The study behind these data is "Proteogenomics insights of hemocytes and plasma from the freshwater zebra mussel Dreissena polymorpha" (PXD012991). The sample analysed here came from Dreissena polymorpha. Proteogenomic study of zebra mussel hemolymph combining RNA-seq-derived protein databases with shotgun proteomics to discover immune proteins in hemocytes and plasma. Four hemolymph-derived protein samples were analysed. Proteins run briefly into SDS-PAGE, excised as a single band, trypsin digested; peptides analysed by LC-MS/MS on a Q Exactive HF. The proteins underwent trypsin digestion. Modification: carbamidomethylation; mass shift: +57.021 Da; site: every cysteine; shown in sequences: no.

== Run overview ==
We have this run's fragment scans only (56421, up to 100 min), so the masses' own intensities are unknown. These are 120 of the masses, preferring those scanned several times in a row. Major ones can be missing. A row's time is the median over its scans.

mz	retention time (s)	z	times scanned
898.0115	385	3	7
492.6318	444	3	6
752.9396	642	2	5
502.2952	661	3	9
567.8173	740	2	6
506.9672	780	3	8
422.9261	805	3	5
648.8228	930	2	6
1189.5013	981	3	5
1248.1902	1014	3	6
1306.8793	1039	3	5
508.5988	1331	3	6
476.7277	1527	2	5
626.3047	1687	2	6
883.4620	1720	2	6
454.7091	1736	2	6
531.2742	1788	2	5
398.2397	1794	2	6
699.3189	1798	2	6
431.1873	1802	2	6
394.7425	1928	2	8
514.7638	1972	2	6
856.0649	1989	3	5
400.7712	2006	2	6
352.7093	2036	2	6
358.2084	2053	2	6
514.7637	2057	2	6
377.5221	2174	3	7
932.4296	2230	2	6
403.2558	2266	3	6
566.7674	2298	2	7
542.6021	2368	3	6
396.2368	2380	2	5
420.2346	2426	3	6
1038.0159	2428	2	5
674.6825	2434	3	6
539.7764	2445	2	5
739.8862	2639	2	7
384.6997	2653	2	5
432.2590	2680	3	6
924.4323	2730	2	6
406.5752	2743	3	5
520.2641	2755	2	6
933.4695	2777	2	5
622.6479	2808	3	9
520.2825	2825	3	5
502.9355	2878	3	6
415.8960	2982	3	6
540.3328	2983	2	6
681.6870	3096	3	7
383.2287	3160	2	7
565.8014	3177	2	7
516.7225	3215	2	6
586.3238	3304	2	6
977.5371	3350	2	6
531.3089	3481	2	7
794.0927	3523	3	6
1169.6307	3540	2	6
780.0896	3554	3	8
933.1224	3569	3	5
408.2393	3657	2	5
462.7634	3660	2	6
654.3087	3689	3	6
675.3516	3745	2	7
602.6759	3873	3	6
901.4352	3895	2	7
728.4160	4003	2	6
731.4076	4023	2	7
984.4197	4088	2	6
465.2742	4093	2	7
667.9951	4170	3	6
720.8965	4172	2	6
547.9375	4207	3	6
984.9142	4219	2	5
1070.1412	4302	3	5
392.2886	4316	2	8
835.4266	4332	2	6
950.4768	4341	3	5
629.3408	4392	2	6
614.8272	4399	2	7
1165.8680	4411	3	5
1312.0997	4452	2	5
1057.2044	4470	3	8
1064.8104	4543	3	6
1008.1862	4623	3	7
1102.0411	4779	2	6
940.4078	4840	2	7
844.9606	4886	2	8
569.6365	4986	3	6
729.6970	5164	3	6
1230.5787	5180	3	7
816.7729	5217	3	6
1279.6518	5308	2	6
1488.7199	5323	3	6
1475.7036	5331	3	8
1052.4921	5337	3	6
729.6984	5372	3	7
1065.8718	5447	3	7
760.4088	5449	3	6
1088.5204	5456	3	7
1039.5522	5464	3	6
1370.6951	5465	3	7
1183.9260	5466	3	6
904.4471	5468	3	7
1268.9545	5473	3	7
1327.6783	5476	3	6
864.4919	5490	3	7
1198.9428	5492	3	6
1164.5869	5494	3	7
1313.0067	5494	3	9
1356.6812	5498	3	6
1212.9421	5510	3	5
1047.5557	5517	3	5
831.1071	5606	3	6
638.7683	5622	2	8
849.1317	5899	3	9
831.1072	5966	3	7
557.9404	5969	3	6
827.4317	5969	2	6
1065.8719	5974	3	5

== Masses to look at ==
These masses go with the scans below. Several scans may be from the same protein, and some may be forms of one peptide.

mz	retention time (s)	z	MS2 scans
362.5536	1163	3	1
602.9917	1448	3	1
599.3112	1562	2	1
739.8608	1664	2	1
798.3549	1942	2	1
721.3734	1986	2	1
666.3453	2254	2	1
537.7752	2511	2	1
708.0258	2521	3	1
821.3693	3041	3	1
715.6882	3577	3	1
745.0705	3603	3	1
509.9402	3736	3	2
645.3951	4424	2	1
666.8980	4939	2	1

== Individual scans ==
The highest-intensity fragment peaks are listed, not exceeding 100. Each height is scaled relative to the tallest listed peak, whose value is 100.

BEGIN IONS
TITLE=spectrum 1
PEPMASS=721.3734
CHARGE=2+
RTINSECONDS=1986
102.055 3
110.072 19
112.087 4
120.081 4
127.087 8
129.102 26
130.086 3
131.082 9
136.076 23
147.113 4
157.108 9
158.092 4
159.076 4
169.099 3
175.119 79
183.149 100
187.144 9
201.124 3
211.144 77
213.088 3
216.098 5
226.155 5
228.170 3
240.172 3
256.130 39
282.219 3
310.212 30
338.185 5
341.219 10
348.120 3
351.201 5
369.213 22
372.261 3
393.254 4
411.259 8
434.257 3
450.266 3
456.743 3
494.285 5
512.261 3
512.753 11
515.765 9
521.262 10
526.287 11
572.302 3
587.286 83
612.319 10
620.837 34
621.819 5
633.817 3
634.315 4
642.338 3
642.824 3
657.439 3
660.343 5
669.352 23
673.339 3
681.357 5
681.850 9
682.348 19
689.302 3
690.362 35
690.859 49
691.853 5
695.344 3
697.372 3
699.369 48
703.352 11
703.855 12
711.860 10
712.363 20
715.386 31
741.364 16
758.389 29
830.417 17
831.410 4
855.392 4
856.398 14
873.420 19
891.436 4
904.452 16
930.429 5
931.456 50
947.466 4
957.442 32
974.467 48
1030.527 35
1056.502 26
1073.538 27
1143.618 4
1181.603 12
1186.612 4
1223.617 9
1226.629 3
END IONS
Top hit: SAPIVTDK[Carbamyl]PSGGGGR - 0.85
Source protein: WH2 domain-containing protein (DPMN_058840, A0A9D4C2V0)
Identified fragments:
112.087 → Imm-R-NH3
131.082 → a2
157.108 → y1-H2O
158.092 → y1-NH3
159.076 → b2
175.119 → y1
256.130 → b3
310.212 → int PIV
341.219 → a4
351.201 → b4-H2O
369.213 → b4
411.259 → int PIVT
450.266 → b5-H2O
526.287 → int PIVTD
587.286 → y7
633.817 → y13-NH3^2+
634.315 → b14^2+
642.338 → y13^2+
669.352 → y14-NH3^2+
712.363 → prec-H2O^2+
741.364 → y8-NH3
758.389 → y8
856.398 → y9-NH3
873.420 → y9
957.442 → y10-NH3
974.467 → y10
1056.502 → y11-NH3
1073.538 → y11
1186.612 → y12

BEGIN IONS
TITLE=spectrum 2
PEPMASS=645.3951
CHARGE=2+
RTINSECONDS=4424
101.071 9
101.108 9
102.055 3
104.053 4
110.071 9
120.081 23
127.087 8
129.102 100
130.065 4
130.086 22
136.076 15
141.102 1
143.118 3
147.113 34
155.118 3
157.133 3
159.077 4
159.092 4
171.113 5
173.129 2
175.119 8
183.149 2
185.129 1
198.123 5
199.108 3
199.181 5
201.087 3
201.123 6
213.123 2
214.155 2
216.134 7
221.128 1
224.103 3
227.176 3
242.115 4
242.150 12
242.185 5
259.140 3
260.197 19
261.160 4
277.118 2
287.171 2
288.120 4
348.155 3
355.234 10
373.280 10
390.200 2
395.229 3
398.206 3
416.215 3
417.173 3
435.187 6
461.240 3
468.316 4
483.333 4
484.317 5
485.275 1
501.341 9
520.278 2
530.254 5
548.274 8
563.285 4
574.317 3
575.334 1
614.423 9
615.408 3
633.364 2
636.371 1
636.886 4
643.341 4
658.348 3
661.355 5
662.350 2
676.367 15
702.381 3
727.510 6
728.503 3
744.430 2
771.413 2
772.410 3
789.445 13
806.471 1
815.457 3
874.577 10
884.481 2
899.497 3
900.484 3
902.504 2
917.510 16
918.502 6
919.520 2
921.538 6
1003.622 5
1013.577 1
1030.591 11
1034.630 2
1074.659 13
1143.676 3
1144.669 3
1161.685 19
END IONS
Top hit: KSAEFLLQLLK - 0.99
Source protein: Large ribosomal subunit protein uL22 (DPMN_110398, A0A9D4KBY9)
Identified fragments:
101.071 → Imm-Q
101.108 → a1
102.055 → Imm-E
120.081 → Imm-F
129.102 → y1-H2O
130.086 → y1-NH3
147.113 → y1
159.077 → int SA
198.123 → b2-H2O
199.108 → b2-NH3
199.181 → int LL-CO
201.087 → int AE
214.155 → int LQ-CO
216.134 → b2
227.176 → int LL
242.150 → int LQ
242.185 → y2-H2O
260.197 → y2
261.160 → int FL
277.118 → int EF
287.171 → b3
288.120 → int SAE
348.155 → int AEF
355.234 → int LLQ
373.280 → y3
390.200 → int EFL
395.229 → b7^2+
398.206 → b4-H2O
416.215 → b4
435.187 → int SAEF
461.240 → int AEFL
468.316 → int LLQL
483.333 → y4-H2O
484.317 → y4-NH3
501.341 → y4
563.285 → b5
614.423 → y5
636.886 → prec-NH3^2+
658.348 → b6-H2O
676.367 → b6
727.510 → y6
789.445 → b7
874.577 → y7
899.497 → b8-H2O
900.484 → b8-NH3
917.510 → b8
1003.622 → y8
1013.577 → b9-NH3
1030.591 → b9
1074.659 → y9
1143.676 → b10
1144.669 → y10-NH3
1161.685 → y10

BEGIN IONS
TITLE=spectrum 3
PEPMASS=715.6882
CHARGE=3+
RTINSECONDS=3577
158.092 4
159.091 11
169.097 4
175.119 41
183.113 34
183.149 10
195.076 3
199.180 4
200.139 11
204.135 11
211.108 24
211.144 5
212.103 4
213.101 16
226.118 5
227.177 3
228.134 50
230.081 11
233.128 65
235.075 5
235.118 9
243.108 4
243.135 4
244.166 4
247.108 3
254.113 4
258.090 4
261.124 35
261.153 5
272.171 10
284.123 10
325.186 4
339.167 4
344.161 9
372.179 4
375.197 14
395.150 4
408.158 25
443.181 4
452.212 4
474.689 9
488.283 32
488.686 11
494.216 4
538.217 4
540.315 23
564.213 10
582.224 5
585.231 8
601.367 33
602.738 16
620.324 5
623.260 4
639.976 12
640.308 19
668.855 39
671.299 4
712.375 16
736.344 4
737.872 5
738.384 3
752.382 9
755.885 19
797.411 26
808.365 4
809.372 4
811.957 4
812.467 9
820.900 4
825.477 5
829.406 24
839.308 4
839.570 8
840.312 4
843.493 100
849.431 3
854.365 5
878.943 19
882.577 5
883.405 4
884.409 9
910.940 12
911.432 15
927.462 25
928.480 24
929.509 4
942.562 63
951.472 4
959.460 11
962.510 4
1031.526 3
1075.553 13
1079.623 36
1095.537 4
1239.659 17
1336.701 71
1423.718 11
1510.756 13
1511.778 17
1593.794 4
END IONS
Top hit: INPYM[Oxidation]SSPCHVEIILAER - 0.99
Source protein: Large ribosomal subunit protein uL22 (DPMN_110398, A0A9D4KBY9)
Identified fragments:
158.092 → y1-NH3
175.119 → y1
199.180 → int II-CO
200.139 → a2
211.108 → b2-NH3
212.103 → int NP
227.177 → int II
228.134 → b2
233.128 → int PY-CO
235.075 → int M[Oxidation]S
243.135 → int EI
258.090 → int PC
261.124 → int PY
325.186 → b3
375.197 → y3
395.150 → int PCH
408.158 → int PYM[Oxidation]
488.283 → y4
494.216 → int PCHV
540.315 → y9^2+
582.224 → int PYM[Oxidation]SS
601.367 → y5
620.324 → y10^2+
623.260 → int PCHVE
639.976 → y16^3+
640.308 → y16^3+ 13C
668.855 → y11^2+
712.375 → y12^2+
736.344 → int PCHVEI
755.885 → y13^2+
797.411 → y14-CH4SO^2+
820.900 → y14-NH3^2+
825.477 → y7-H2O
829.406 → y14^2+
843.493 → y7
878.943 → y15-CH4SO^2+
910.940 → y15^2+
927.462 → y16-CH4SO^2+
942.562 → y8
959.460 → y16^2+
1079.623 → y9
1239.659 → y10
1336.701 → y11
1423.718 → y12
1510.756 → y13

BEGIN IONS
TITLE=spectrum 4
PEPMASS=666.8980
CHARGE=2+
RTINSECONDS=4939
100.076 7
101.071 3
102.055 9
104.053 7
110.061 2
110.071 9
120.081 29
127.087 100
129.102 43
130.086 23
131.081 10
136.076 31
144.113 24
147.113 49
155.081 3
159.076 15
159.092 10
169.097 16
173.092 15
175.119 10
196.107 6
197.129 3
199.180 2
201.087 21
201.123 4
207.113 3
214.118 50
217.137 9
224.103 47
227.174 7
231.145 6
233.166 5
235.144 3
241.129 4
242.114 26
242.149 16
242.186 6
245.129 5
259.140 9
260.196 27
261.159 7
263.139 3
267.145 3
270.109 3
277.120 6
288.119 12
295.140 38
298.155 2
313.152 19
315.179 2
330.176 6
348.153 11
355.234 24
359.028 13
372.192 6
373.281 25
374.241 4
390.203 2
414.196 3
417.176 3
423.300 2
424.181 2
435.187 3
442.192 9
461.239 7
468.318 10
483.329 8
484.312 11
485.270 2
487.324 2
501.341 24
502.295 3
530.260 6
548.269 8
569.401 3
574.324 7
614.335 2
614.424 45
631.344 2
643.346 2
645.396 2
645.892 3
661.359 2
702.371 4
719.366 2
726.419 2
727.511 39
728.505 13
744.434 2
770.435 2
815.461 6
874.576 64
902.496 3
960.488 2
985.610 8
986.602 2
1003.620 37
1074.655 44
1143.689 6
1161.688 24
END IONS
Against scan 2, this peptide measures about 43.01 Da heavier. Shared peaks include that scan's y3, y4, y5, y6, y7, y8, y9 and y10. Moved by the same mass: that scan's b2 to 259.140, b3 to 330.176, b6 to 719.366.
Top hit: K[Carbamyl]SAEFLLQLLK - 0.90
Source protein: Large ribosomal subunit protein uL22 (DPMN_110398, A0A9D4KBY9)
Identified fragments:
101.071 → Imm-Q
102.055 → Imm-E
120.081 → Imm-F
129.102 → y1-H2O
130.086 → y1-NH3
131.081 → int SA-CO
144.113 → a1
147.113 → y1
159.076 → int SA
173.092 → int AE-CO
199.180 → int LL-CO
201.087 → int AE
227.174 → int LL
231.145 → a2
233.166 → int FL-CO
241.129 → b2-H2O
242.114 → b2-NH3
242.149 → int LQ
242.186 → y2-H2O
259.140 → b2
260.196 → y2
261.159 → int FL
270.109 → int SAE-H2O
277.120 → int EF
288.119 → int SAE
313.152 → b3-NH3
330.176 → b3
348.153 → int AEF
355.234 → int LLQ
372.192 → int EFL-H2O
373.281 → y3
374.241 → int FLL
390.203 → int EFL
435.187 → int SAEF
442.192 → b4-NH3
461.239 → int AEFL
468.318 → int LLQL
483.329 → y4-H2O
484.312 → y4-NH3
501.341 → y4
614.424 → y5
719.366 → b6
727.511 → y6
874.576 → y7
985.610 → y8-H2O
986.602 → y8-NH3
1003.620 → y8
1074.655 → y9
1143.689 → y10-H2O
1161.688 → y10

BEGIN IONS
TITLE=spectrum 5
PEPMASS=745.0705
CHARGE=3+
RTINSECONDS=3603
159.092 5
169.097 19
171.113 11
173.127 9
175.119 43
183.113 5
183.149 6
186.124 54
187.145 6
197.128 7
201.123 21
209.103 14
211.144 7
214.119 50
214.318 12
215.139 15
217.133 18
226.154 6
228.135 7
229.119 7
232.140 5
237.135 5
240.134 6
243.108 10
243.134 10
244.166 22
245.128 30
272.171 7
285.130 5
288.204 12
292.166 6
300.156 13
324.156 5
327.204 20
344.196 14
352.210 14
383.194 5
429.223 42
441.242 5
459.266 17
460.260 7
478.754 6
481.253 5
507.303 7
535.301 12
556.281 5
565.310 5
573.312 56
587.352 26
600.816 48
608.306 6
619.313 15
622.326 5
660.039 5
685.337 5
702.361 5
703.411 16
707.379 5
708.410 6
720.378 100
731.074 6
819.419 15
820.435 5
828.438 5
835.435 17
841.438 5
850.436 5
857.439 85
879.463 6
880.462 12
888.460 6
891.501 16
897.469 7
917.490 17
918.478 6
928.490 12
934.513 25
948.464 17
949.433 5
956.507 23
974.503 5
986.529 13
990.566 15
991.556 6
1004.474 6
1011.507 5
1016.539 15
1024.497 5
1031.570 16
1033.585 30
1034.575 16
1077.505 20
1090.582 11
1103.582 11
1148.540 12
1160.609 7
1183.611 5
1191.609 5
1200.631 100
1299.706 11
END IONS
Top hit: NVIAHK[Carbamyl]EVVPFVHFNGAVGR - 0.90
Source protein: Large ribosomal subunit protein uL22 (DPMN_110398, A0A9D4KBY9)
Identified fragments:
171.113 → int AV
175.119 → y1
186.124 → a2
197.128 → int VP
201.123 → int EV-CO
209.103 → int AH
214.119 → b2
217.133 → int PF-CO
228.135 → int GAV
229.119 → int EV
232.140 → y2
237.135 → int VH
243.108 → int NGA
245.128 → int PF
327.204 → b3
344.196 → int VPF
429.223 → y8^2+
459.266 → y5
478.754 → y9^2+
481.253 → int PFVH
507.303 → a5
535.301 → b5
556.281 → y6-NH3
573.312 → y6
600.816 → y11^2+
720.378 → y7
835.435 → b7
841.438 → y15-NH3^2+
857.439 → y8
879.463 → b15-NH3^2+
917.490 → b8-NH3
918.478 → y16^2+
934.513 → b8
956.507 → y9
1016.539 → b9-NH3
1033.585 → b9
1103.582 → y10
1183.611 → y11-NH3
1200.631 → y11
1299.706 → y12

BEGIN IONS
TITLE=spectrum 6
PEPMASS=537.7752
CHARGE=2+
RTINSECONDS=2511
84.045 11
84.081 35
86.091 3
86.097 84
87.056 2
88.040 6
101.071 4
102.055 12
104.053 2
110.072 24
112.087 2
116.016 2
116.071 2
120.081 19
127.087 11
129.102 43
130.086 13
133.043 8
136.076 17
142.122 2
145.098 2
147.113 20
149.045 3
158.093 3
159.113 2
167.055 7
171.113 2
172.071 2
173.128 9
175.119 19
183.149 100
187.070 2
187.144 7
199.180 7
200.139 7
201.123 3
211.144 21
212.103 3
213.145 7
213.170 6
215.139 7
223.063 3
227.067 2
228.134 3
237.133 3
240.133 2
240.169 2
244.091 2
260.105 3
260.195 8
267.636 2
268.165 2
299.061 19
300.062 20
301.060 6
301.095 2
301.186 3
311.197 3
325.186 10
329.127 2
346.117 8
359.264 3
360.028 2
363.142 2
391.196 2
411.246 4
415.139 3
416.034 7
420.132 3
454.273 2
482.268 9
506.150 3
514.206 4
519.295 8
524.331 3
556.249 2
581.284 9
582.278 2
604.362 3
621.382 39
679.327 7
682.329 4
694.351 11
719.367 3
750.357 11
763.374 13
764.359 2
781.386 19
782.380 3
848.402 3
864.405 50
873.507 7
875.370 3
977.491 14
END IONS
Top hit: PINACCVLK - 0.99
Source protein: Superoxide dismutase [Cu-Zn] (DPMN_042836, A0A9D4CZC2)
Identified fragments:
84.081 → Imm-K-NH3
86.097 → Imm-L/I
87.056 → Imm-N
129.102 → y1-H2O
130.086 → y1-NH3
133.043 → Imm-C(cam)
147.113 → y1
183.149 → a2
211.144 → b2
260.195 → y2
325.186 → b3
346.117 → int NAC
359.264 → y3
506.150 → int NACC
519.295 → y4
556.249 → b5
679.327 → y5
750.357 → y6
864.405 → y7
977.491 → y8

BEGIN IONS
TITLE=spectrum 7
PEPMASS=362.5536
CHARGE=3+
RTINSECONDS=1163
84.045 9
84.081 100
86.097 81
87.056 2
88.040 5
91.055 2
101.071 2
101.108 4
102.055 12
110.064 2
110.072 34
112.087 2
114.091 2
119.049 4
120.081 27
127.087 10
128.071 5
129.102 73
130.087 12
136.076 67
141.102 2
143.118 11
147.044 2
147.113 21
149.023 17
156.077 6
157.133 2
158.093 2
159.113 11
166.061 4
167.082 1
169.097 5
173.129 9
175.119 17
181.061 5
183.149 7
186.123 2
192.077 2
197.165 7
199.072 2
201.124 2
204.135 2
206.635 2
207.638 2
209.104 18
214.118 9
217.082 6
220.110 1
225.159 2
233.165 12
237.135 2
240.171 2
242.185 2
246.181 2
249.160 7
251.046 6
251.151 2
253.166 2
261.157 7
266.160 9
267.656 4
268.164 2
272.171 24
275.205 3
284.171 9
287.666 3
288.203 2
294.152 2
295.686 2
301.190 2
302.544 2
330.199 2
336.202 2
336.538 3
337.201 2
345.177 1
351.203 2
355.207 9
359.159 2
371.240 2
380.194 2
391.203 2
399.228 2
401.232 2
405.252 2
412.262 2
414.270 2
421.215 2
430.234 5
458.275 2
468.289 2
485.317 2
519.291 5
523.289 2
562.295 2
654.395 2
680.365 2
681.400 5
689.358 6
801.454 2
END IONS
Top hit: YLKNVIAHK - 0.99
Source protein: Large ribosomal subunit protein uL22 (DPMN_110398, A0A9D4KBY9)
Identified fragments:
84.081 → Imm-K-NH3
86.097 → Imm-L/I
87.056 → Imm-N
101.108 → Imm-K
110.072 → Imm-H
129.102 → y1-H2O
130.087 → y1-NH3
136.076 → Imm-Y
147.113 → y1
249.160 → a2
266.160 → y2-H2O
284.171 → y2
355.207 → y3
405.252 → b3
468.289 → y4
519.291 → b4
681.400 → y6

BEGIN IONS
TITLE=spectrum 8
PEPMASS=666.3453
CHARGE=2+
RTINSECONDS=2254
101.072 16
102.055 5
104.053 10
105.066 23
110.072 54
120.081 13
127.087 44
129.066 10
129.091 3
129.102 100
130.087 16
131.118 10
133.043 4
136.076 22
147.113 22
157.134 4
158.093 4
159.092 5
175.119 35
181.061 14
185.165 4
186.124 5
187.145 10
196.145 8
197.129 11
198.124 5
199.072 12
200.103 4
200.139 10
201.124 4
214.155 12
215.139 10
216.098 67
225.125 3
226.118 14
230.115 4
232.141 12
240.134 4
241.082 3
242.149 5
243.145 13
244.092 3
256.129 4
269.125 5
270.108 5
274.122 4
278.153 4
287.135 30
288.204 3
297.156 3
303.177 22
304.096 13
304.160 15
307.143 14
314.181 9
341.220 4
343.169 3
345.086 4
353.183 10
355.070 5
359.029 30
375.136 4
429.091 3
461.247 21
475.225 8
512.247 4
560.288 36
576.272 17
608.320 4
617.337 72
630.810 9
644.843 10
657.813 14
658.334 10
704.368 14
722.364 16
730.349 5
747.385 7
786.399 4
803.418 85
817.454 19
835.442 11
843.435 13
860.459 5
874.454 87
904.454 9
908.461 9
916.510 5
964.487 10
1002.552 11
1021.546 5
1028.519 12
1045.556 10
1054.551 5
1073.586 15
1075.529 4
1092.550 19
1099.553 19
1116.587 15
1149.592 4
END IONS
Top hit: SQAK[Carbamyl]AWGVTQGR - 0.90
Source protein: Large ribosomal subunit protein uL22 (DPMN_110398, A0A9D4KBY9)
Identified fragments:
101.072 → Imm-Q
158.093 → y1-NH3
159.092 → Imm-W
175.119 → y1
199.072 → b2-NH3
216.098 → b2
232.141 → y2
269.125 → b3-H2O
270.108 → b3-NH3
287.135 → b3
314.181 → int AK[Carbamyl]A
343.169 → y3-NH3
461.247 → y4
512.247 → b5-NH3
617.337 → y6
803.418 → y7
874.454 → y8
1028.519 → y9-NH3
1045.556 → y9
1116.587 → y10

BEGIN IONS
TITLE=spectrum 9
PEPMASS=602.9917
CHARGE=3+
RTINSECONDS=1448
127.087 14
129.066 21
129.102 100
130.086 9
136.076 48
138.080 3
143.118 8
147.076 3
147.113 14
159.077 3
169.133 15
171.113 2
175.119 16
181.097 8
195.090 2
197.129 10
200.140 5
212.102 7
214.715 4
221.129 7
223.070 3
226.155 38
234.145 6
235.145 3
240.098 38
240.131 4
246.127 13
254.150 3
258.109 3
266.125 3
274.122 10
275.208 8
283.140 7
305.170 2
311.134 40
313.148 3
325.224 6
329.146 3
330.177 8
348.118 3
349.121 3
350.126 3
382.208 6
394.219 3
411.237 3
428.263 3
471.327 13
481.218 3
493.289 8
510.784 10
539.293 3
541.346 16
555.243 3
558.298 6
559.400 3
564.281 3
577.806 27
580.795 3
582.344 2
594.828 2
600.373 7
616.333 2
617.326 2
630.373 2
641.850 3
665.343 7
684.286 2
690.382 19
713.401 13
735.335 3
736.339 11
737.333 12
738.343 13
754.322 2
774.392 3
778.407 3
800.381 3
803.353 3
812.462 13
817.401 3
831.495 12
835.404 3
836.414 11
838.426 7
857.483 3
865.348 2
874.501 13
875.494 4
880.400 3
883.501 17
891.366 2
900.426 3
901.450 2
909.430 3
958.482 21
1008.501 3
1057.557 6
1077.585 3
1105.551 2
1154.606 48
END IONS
Top hit: EQAVPKPVGGEDEPVKK - 0.99
Source protein: Large ribosomal subunit protein uL22 (DPMN_110398, A0A9D4KBY9)
Identified fragments:
129.102 → y1-H2O
130.086 → y1-NH3
147.113 → y1
240.098 → b2-H2O
254.150 → int PVG
258.109 → b2
275.208 → y2
311.134 → b3-H2O
325.224 → int VPK
329.146 → b3
471.327 → y4
555.243 → int PVGGED
577.806 → y11^2+
600.373 → y5
641.850 → y12^2+
690.382 → y13^2+
958.482 → y9
1057.557 → y10
1154.606 → y11

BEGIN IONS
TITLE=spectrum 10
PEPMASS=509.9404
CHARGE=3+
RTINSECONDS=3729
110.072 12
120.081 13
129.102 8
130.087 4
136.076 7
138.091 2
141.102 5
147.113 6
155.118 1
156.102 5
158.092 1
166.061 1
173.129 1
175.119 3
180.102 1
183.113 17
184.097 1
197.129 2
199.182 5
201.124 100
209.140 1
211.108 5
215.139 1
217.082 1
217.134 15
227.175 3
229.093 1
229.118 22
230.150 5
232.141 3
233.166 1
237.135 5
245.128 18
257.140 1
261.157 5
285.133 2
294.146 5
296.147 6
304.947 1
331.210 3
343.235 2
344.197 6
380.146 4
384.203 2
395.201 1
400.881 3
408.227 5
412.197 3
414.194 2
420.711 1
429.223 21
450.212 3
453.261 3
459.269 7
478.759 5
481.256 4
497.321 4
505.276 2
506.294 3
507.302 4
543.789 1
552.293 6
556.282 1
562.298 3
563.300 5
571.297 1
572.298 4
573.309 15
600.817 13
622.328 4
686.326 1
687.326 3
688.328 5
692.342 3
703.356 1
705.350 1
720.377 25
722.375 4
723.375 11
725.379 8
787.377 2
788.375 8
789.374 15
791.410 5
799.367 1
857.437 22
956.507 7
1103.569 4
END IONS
Relative to scan 5, this peptide measures about 705.39 Da lighter. The peaks in common include scan 5's y6, y7, y8, y8^2+, y9, y9^2+, y10 and y11^2+. Moved by the same mass: scan 5's b8 to 229.118 (b2 here).
Top hit: EVVPFVHFNGAVGR - 0.99
Source protein: Large ribosomal subunit protein uL22 (DPMN_110398, A0A9D4KBY9)
Identified fragments:
110.072 → Imm-H
120.081 → Imm-F
158.092 → y1-NH3
175.119 → y1
197.129 → int VP
201.124 → a2
209.140 → int VH-CO
211.108 → b2-H2O
217.134 → int PF-CO
229.118 → b2
232.141 → y2
237.135 → int VH
245.128 → int PF
257.140 → int HF-CO
285.133 → int HF
331.210 → y3
344.197 → int VPF
384.203 → int FVH
400.881 → y11^3+
420.711 → y8-NH3^2+
429.223 → y8^2+
459.269 → y5
478.759 → y9^2+
481.256 → int PFVH
552.293 → y10^2+
556.282 → y6-NH3
573.309 → y6
600.817 → y11^2+
703.356 → y7-NH3
720.377 → y7
857.437 → y8
956.507 → y9
1103.569 → y10

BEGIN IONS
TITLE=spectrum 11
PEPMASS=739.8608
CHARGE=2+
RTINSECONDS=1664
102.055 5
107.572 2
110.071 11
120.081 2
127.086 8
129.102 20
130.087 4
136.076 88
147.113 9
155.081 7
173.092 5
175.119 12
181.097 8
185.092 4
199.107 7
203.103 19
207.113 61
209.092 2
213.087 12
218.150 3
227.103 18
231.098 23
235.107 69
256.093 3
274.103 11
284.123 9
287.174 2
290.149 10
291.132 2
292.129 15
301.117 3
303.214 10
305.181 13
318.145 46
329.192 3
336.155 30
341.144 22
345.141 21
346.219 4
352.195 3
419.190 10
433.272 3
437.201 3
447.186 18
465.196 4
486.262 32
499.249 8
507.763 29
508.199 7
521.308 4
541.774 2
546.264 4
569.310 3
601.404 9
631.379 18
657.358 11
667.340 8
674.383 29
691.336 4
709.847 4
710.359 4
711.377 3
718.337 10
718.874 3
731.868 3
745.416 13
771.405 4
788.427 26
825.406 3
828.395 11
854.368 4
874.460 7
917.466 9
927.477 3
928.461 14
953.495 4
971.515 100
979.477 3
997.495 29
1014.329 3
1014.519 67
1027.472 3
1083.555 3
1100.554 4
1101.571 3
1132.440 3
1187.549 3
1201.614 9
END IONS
Top hit: YATEPENPTK[Carbamyl]SAK - 0.85
Source protein: Large ribosomal subunit protein uL22 (DPMN_110398, A0A9D4KBY9)
Identified fragments:
102.055 → Imm-E
129.102 → y1-H2O
130.087 → y1-NH3
136.076 → Imm-Y
147.113 → y1
155.081 → int AT-H2O
173.092 → int AT
181.097 → int PT-H2O
199.107 → int PT
203.103 → int TE-CO
207.113 → a2
209.092 → int EP-H2O
213.087 → int TE-H2O
218.150 → y2
227.103 → int EP
231.098 → int TE
235.107 → b2
287.174 → y3-H2O
305.181 → y3
318.145 → b3-H2O
336.155 → b3
341.144 → int PEN
437.201 → a4
447.186 → b4-H2O
465.196 → b4
499.249 → y9-NH3^2+
507.763 → y9^2+
657.358 → y6-NH3
674.383 → y6
771.405 → y7-NH3
788.427 → y7
917.466 → y8
997.495 → y9-NH3
1014.519 → y9

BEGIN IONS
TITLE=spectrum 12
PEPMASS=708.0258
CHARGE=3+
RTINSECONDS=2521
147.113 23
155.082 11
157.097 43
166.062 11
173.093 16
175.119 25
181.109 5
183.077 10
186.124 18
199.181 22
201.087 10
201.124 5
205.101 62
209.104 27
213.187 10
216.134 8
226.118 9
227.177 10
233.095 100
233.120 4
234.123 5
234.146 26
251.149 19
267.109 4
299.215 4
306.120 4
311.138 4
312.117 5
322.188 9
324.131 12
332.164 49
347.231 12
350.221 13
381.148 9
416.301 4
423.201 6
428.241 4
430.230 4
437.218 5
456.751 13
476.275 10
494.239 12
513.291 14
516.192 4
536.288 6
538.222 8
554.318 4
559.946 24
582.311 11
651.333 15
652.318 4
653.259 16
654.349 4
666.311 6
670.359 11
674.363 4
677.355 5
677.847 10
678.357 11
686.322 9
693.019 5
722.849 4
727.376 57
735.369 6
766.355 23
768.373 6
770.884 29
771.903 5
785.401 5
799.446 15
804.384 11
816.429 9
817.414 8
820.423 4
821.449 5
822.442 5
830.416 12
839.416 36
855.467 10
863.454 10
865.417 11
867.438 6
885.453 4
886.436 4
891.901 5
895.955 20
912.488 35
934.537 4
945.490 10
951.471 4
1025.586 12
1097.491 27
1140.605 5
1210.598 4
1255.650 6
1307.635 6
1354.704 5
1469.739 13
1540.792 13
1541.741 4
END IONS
Top hit: TMVIHADVDDLGKGGHELSK - 0.99
Source protein: Superoxide dismutase [Cu-Zn] (DPMN_042836, A0A9D4CZC2)
Identified fragments:
147.113 → y1
181.109 → int HA-CO
186.124 → int GK
201.124 → int LS
205.101 → a2
209.104 → int HA
216.134 → y2-H2O
233.095 → b2
234.146 → y2
251.149 → int IH
267.109 → int HE
322.188 → int IHA
324.131 → int HAD
332.164 → b3
347.231 → y3
350.221 → int VIH
423.201 → int HADV
428.241 → y8^2+
437.218 → int IHAD
456.751 → y9^2+
476.275 → y4
513.291 → y10^2+
554.318 → a5
582.311 → b5
670.359 → y6
677.847 → y13^2+
727.376 → y7
735.369 → y14^2+
768.373 → b7
770.884 → y15^2+
830.416 → y16-H2O^2+
839.416 → y16^2+
855.467 → y8
867.438 → b8
895.955 → y17^2+
912.488 → y9
945.490 → y18^2+
1025.586 → y10
1097.491 → b10
1140.605 → y11
1210.598 → b11
1255.650 → y12
1354.704 → y13
1469.739 → y14

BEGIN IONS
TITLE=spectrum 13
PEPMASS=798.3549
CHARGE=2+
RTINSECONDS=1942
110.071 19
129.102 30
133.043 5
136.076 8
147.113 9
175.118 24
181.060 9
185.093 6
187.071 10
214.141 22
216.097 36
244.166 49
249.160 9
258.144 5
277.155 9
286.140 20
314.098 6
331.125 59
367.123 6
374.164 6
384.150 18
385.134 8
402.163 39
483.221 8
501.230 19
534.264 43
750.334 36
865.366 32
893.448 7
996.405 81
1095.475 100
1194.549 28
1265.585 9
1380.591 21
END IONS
Top hit: SQDAVVMDTDSGSQR - 0.99
Source protein: MCM3-like winged helix domain-containing protein (DPMN_068946, A0A9D3YYI4)
Identified fragments:
175.118 → y1
187.071 → int DA
216.097 → b2
286.140 → int DAV
314.098 → b3-NH3
331.125 → b3
374.164 → a4
384.150 → b4-H2O
385.134 → b4-NH3
402.163 → b4
483.221 → b5-H2O
501.230 → b5
534.264 → y5
750.334 → y7
865.366 → y8
996.405 → y9
1095.475 → y10
1194.549 → y11
1265.585 → y12
1380.591 → y13

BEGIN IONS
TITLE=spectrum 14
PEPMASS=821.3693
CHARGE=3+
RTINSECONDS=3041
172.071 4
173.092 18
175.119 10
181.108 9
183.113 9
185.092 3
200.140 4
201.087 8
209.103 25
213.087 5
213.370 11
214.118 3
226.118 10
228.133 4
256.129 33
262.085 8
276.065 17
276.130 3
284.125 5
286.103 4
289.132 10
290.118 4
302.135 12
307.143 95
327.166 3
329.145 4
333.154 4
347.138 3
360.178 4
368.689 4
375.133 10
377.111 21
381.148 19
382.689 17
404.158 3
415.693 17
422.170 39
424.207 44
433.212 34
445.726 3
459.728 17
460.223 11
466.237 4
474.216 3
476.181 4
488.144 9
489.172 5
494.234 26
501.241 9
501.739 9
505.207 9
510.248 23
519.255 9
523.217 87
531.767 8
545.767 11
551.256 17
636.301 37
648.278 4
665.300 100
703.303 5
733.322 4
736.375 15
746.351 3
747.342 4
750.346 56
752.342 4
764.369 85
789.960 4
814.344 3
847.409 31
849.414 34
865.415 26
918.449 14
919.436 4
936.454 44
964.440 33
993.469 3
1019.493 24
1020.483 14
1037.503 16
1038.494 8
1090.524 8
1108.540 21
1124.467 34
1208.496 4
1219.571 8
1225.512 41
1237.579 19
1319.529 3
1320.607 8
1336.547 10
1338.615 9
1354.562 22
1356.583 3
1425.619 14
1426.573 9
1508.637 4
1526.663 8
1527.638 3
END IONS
Top hit: HAGDLGNVTATAETCDVNITDCK - 0.99
Source protein: Superoxide dismutase [Cu-Zn] (DPMN_042836, A0A9D4CZC2)
Identified fragments:
172.071 → int GN
173.092 → int TA
181.108 → a2
200.140 → int NI-CO
201.087 → int AE
209.103 → b2
214.118 → int NV
228.133 → int NI
262.085 → int TC
276.065 → int CD
276.130 → b6^2+
284.125 → int TAE-H2O
289.132 → y2-H2O
290.118 → y2-NH3
302.135 → int TAE
307.143 → y2
329.145 → int DVN
333.154 → b7^2+
375.133 → int CDV
377.111 → int TCD
381.148 → b4
382.689 → b8^2+
404.158 → y3-H2O
422.170 → y3
424.207 → b9-H2O^2+
433.212 → b9^2+
459.728 → b10-H2O^2+
476.181 → int TCDV
489.172 → int CDVN
494.234 → b5
505.207 → y4-H2O
510.248 → b11-H2O^2+
519.255 → b11^2+
523.217 → y4
545.767 → b12-H2O^2+
551.256 → b6
636.301 → y5
648.278 → b7-NH3
665.300 → b7
733.322 → y6-NH3
736.375 → a8
746.351 → b8-H2O
747.342 → b8-NH3
750.346 → y6
764.369 → b8
847.409 → b9-H2O
849.414 → y7
865.415 → b9
918.449 → b10-H2O
936.454 → b10
964.440 → y8
1019.493 → b11-H2O
1020.483 → b11-NH3
1037.503 → b11
1090.524 → b12-H2O
1108.540 → b12
1124.467 → y9
1208.496 → y10-NH3
1219.571 → b13-H2O
1225.512 → y10
1237.579 → b13
1320.607 → b14-H2O
1336.547 → y11-H2O
1354.562 → y11
1508.637 → y13-H2O

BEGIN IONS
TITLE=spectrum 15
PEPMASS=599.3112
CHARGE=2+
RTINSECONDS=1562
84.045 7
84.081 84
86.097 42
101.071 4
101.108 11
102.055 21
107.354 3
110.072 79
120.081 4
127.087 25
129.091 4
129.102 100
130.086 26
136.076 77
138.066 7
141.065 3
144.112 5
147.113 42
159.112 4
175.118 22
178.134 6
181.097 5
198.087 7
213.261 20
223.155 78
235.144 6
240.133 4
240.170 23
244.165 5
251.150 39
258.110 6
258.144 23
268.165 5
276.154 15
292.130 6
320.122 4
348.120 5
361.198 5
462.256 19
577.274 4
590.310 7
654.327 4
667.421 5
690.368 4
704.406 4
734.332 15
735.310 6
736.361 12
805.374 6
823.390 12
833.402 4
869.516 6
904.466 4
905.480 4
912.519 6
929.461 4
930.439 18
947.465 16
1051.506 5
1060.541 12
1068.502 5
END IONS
Top hit: HIQEIDSVEK - 0.99
Source protein: Protein kinase domain-containing protein (DPMN_131214, A0A9D4JY98)
Identified fragments:
84.045 → Imm-E-H2O
84.081 → Imm-K-NH3
86.097 → Imm-L/I
101.071 → Imm-Q
101.108 → Imm-K
102.055 → Imm-E
110.072 → Imm-H
129.102 → y1-H2O
130.086 → y1-NH3
147.113 → y1
223.155 → a2
251.150 → b2
258.110 → int QE
258.144 → y2-H2O
276.154 → y2
361.198 → b3-H2O
462.256 → y4
577.274 → y5
590.310 → prec-H2O^2+
690.368 → y6
736.361 → b6
805.374 → b7-H2O
823.390 → b7
929.461 → y8-H2O
930.439 → y8-NH3
947.465 → y8
1051.506 → b9
1060.541 → y9

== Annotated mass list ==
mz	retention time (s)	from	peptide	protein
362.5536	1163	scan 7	YLKNVIAHK	Large ribosomal subunit protein uL22 (A0A9D4KBY9)
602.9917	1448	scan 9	EQAVPKPVGGEDEPVKK	Large ribosomal subunit protein uL22 (A0A9D4KBY9)
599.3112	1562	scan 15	HIQEIDSVEK	Protein kinase domain-containing protein (A0A9D4JY98)
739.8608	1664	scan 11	YATEPENPTK[Carbamyl]SAK	Large ribosomal subunit protein uL22 (A0A9D4KBY9)
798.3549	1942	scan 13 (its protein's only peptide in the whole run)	SQDAVVMDTDSGSQR	MCM3-like winged helix domain-containing protein (A0A9D3YYI4) (rests on one peptide)
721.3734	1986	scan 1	SAPIVTDK[Carbamyl]PSGGGGR	WH2 domain-containing protein (A0A9D4C2V0)
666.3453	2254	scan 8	SQAK[Carbamyl]AWGVTQGR	Large ribosomal subunit protein uL22 (A0A9D4KBY9)
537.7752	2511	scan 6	PINACCVLK	Superoxide dismutase [Cu-Zn] (A0A9D4CZC2)
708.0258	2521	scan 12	TMVIHADVDDLGKGGHELSK	Superoxide dismutase [Cu-Zn] (A0A9D4CZC2)
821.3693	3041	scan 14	HAGDLGNVTATAETCDVNITDCK	Superoxide dismutase [Cu-Zn] (A0A9D4CZC2)
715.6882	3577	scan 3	INPYM[Oxidation]SSPCHVEIILAER	Large ribosomal subunit protein uL22 (A0A9D4KBY9)
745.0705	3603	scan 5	NVIAHK[Carbamyl]EVVPFVHFNGAVGR	Large ribosomal subunit protein uL22 (A0A9D4KBY9)
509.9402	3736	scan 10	EVVPFVHFNGAVGR	Large ribosomal subunit protein uL22 (A0A9D4KBY9)
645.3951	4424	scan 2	KSAEFLLQLLK	Large ribosomal subunit protein uL22 (A0A9D4KBY9)
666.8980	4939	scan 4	K[Carbamyl]SAEFLLQLLK	Large ribosomal subunit protein uL22 (A0A9D4KBY9)

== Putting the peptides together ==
- Scans 2, 3, 4, 5, 7, 8, 9, 10 and 11: 8 peptides of Large ribosomal subunit protein uL22 (DPMN_110398, A0A9D4KBY9). These scans cover residues 4-16, 47-69, 71-82, 86-96 and 136-170 of its 186 residues.
- Scans 6, 12 and 14: 3 peptides of Superoxide dismutase [Cu-Zn] (DPMN_042836, A0A9D4CZC2). These scans cover residues 2-10, 81-103 and 116-135 of its 153 residues.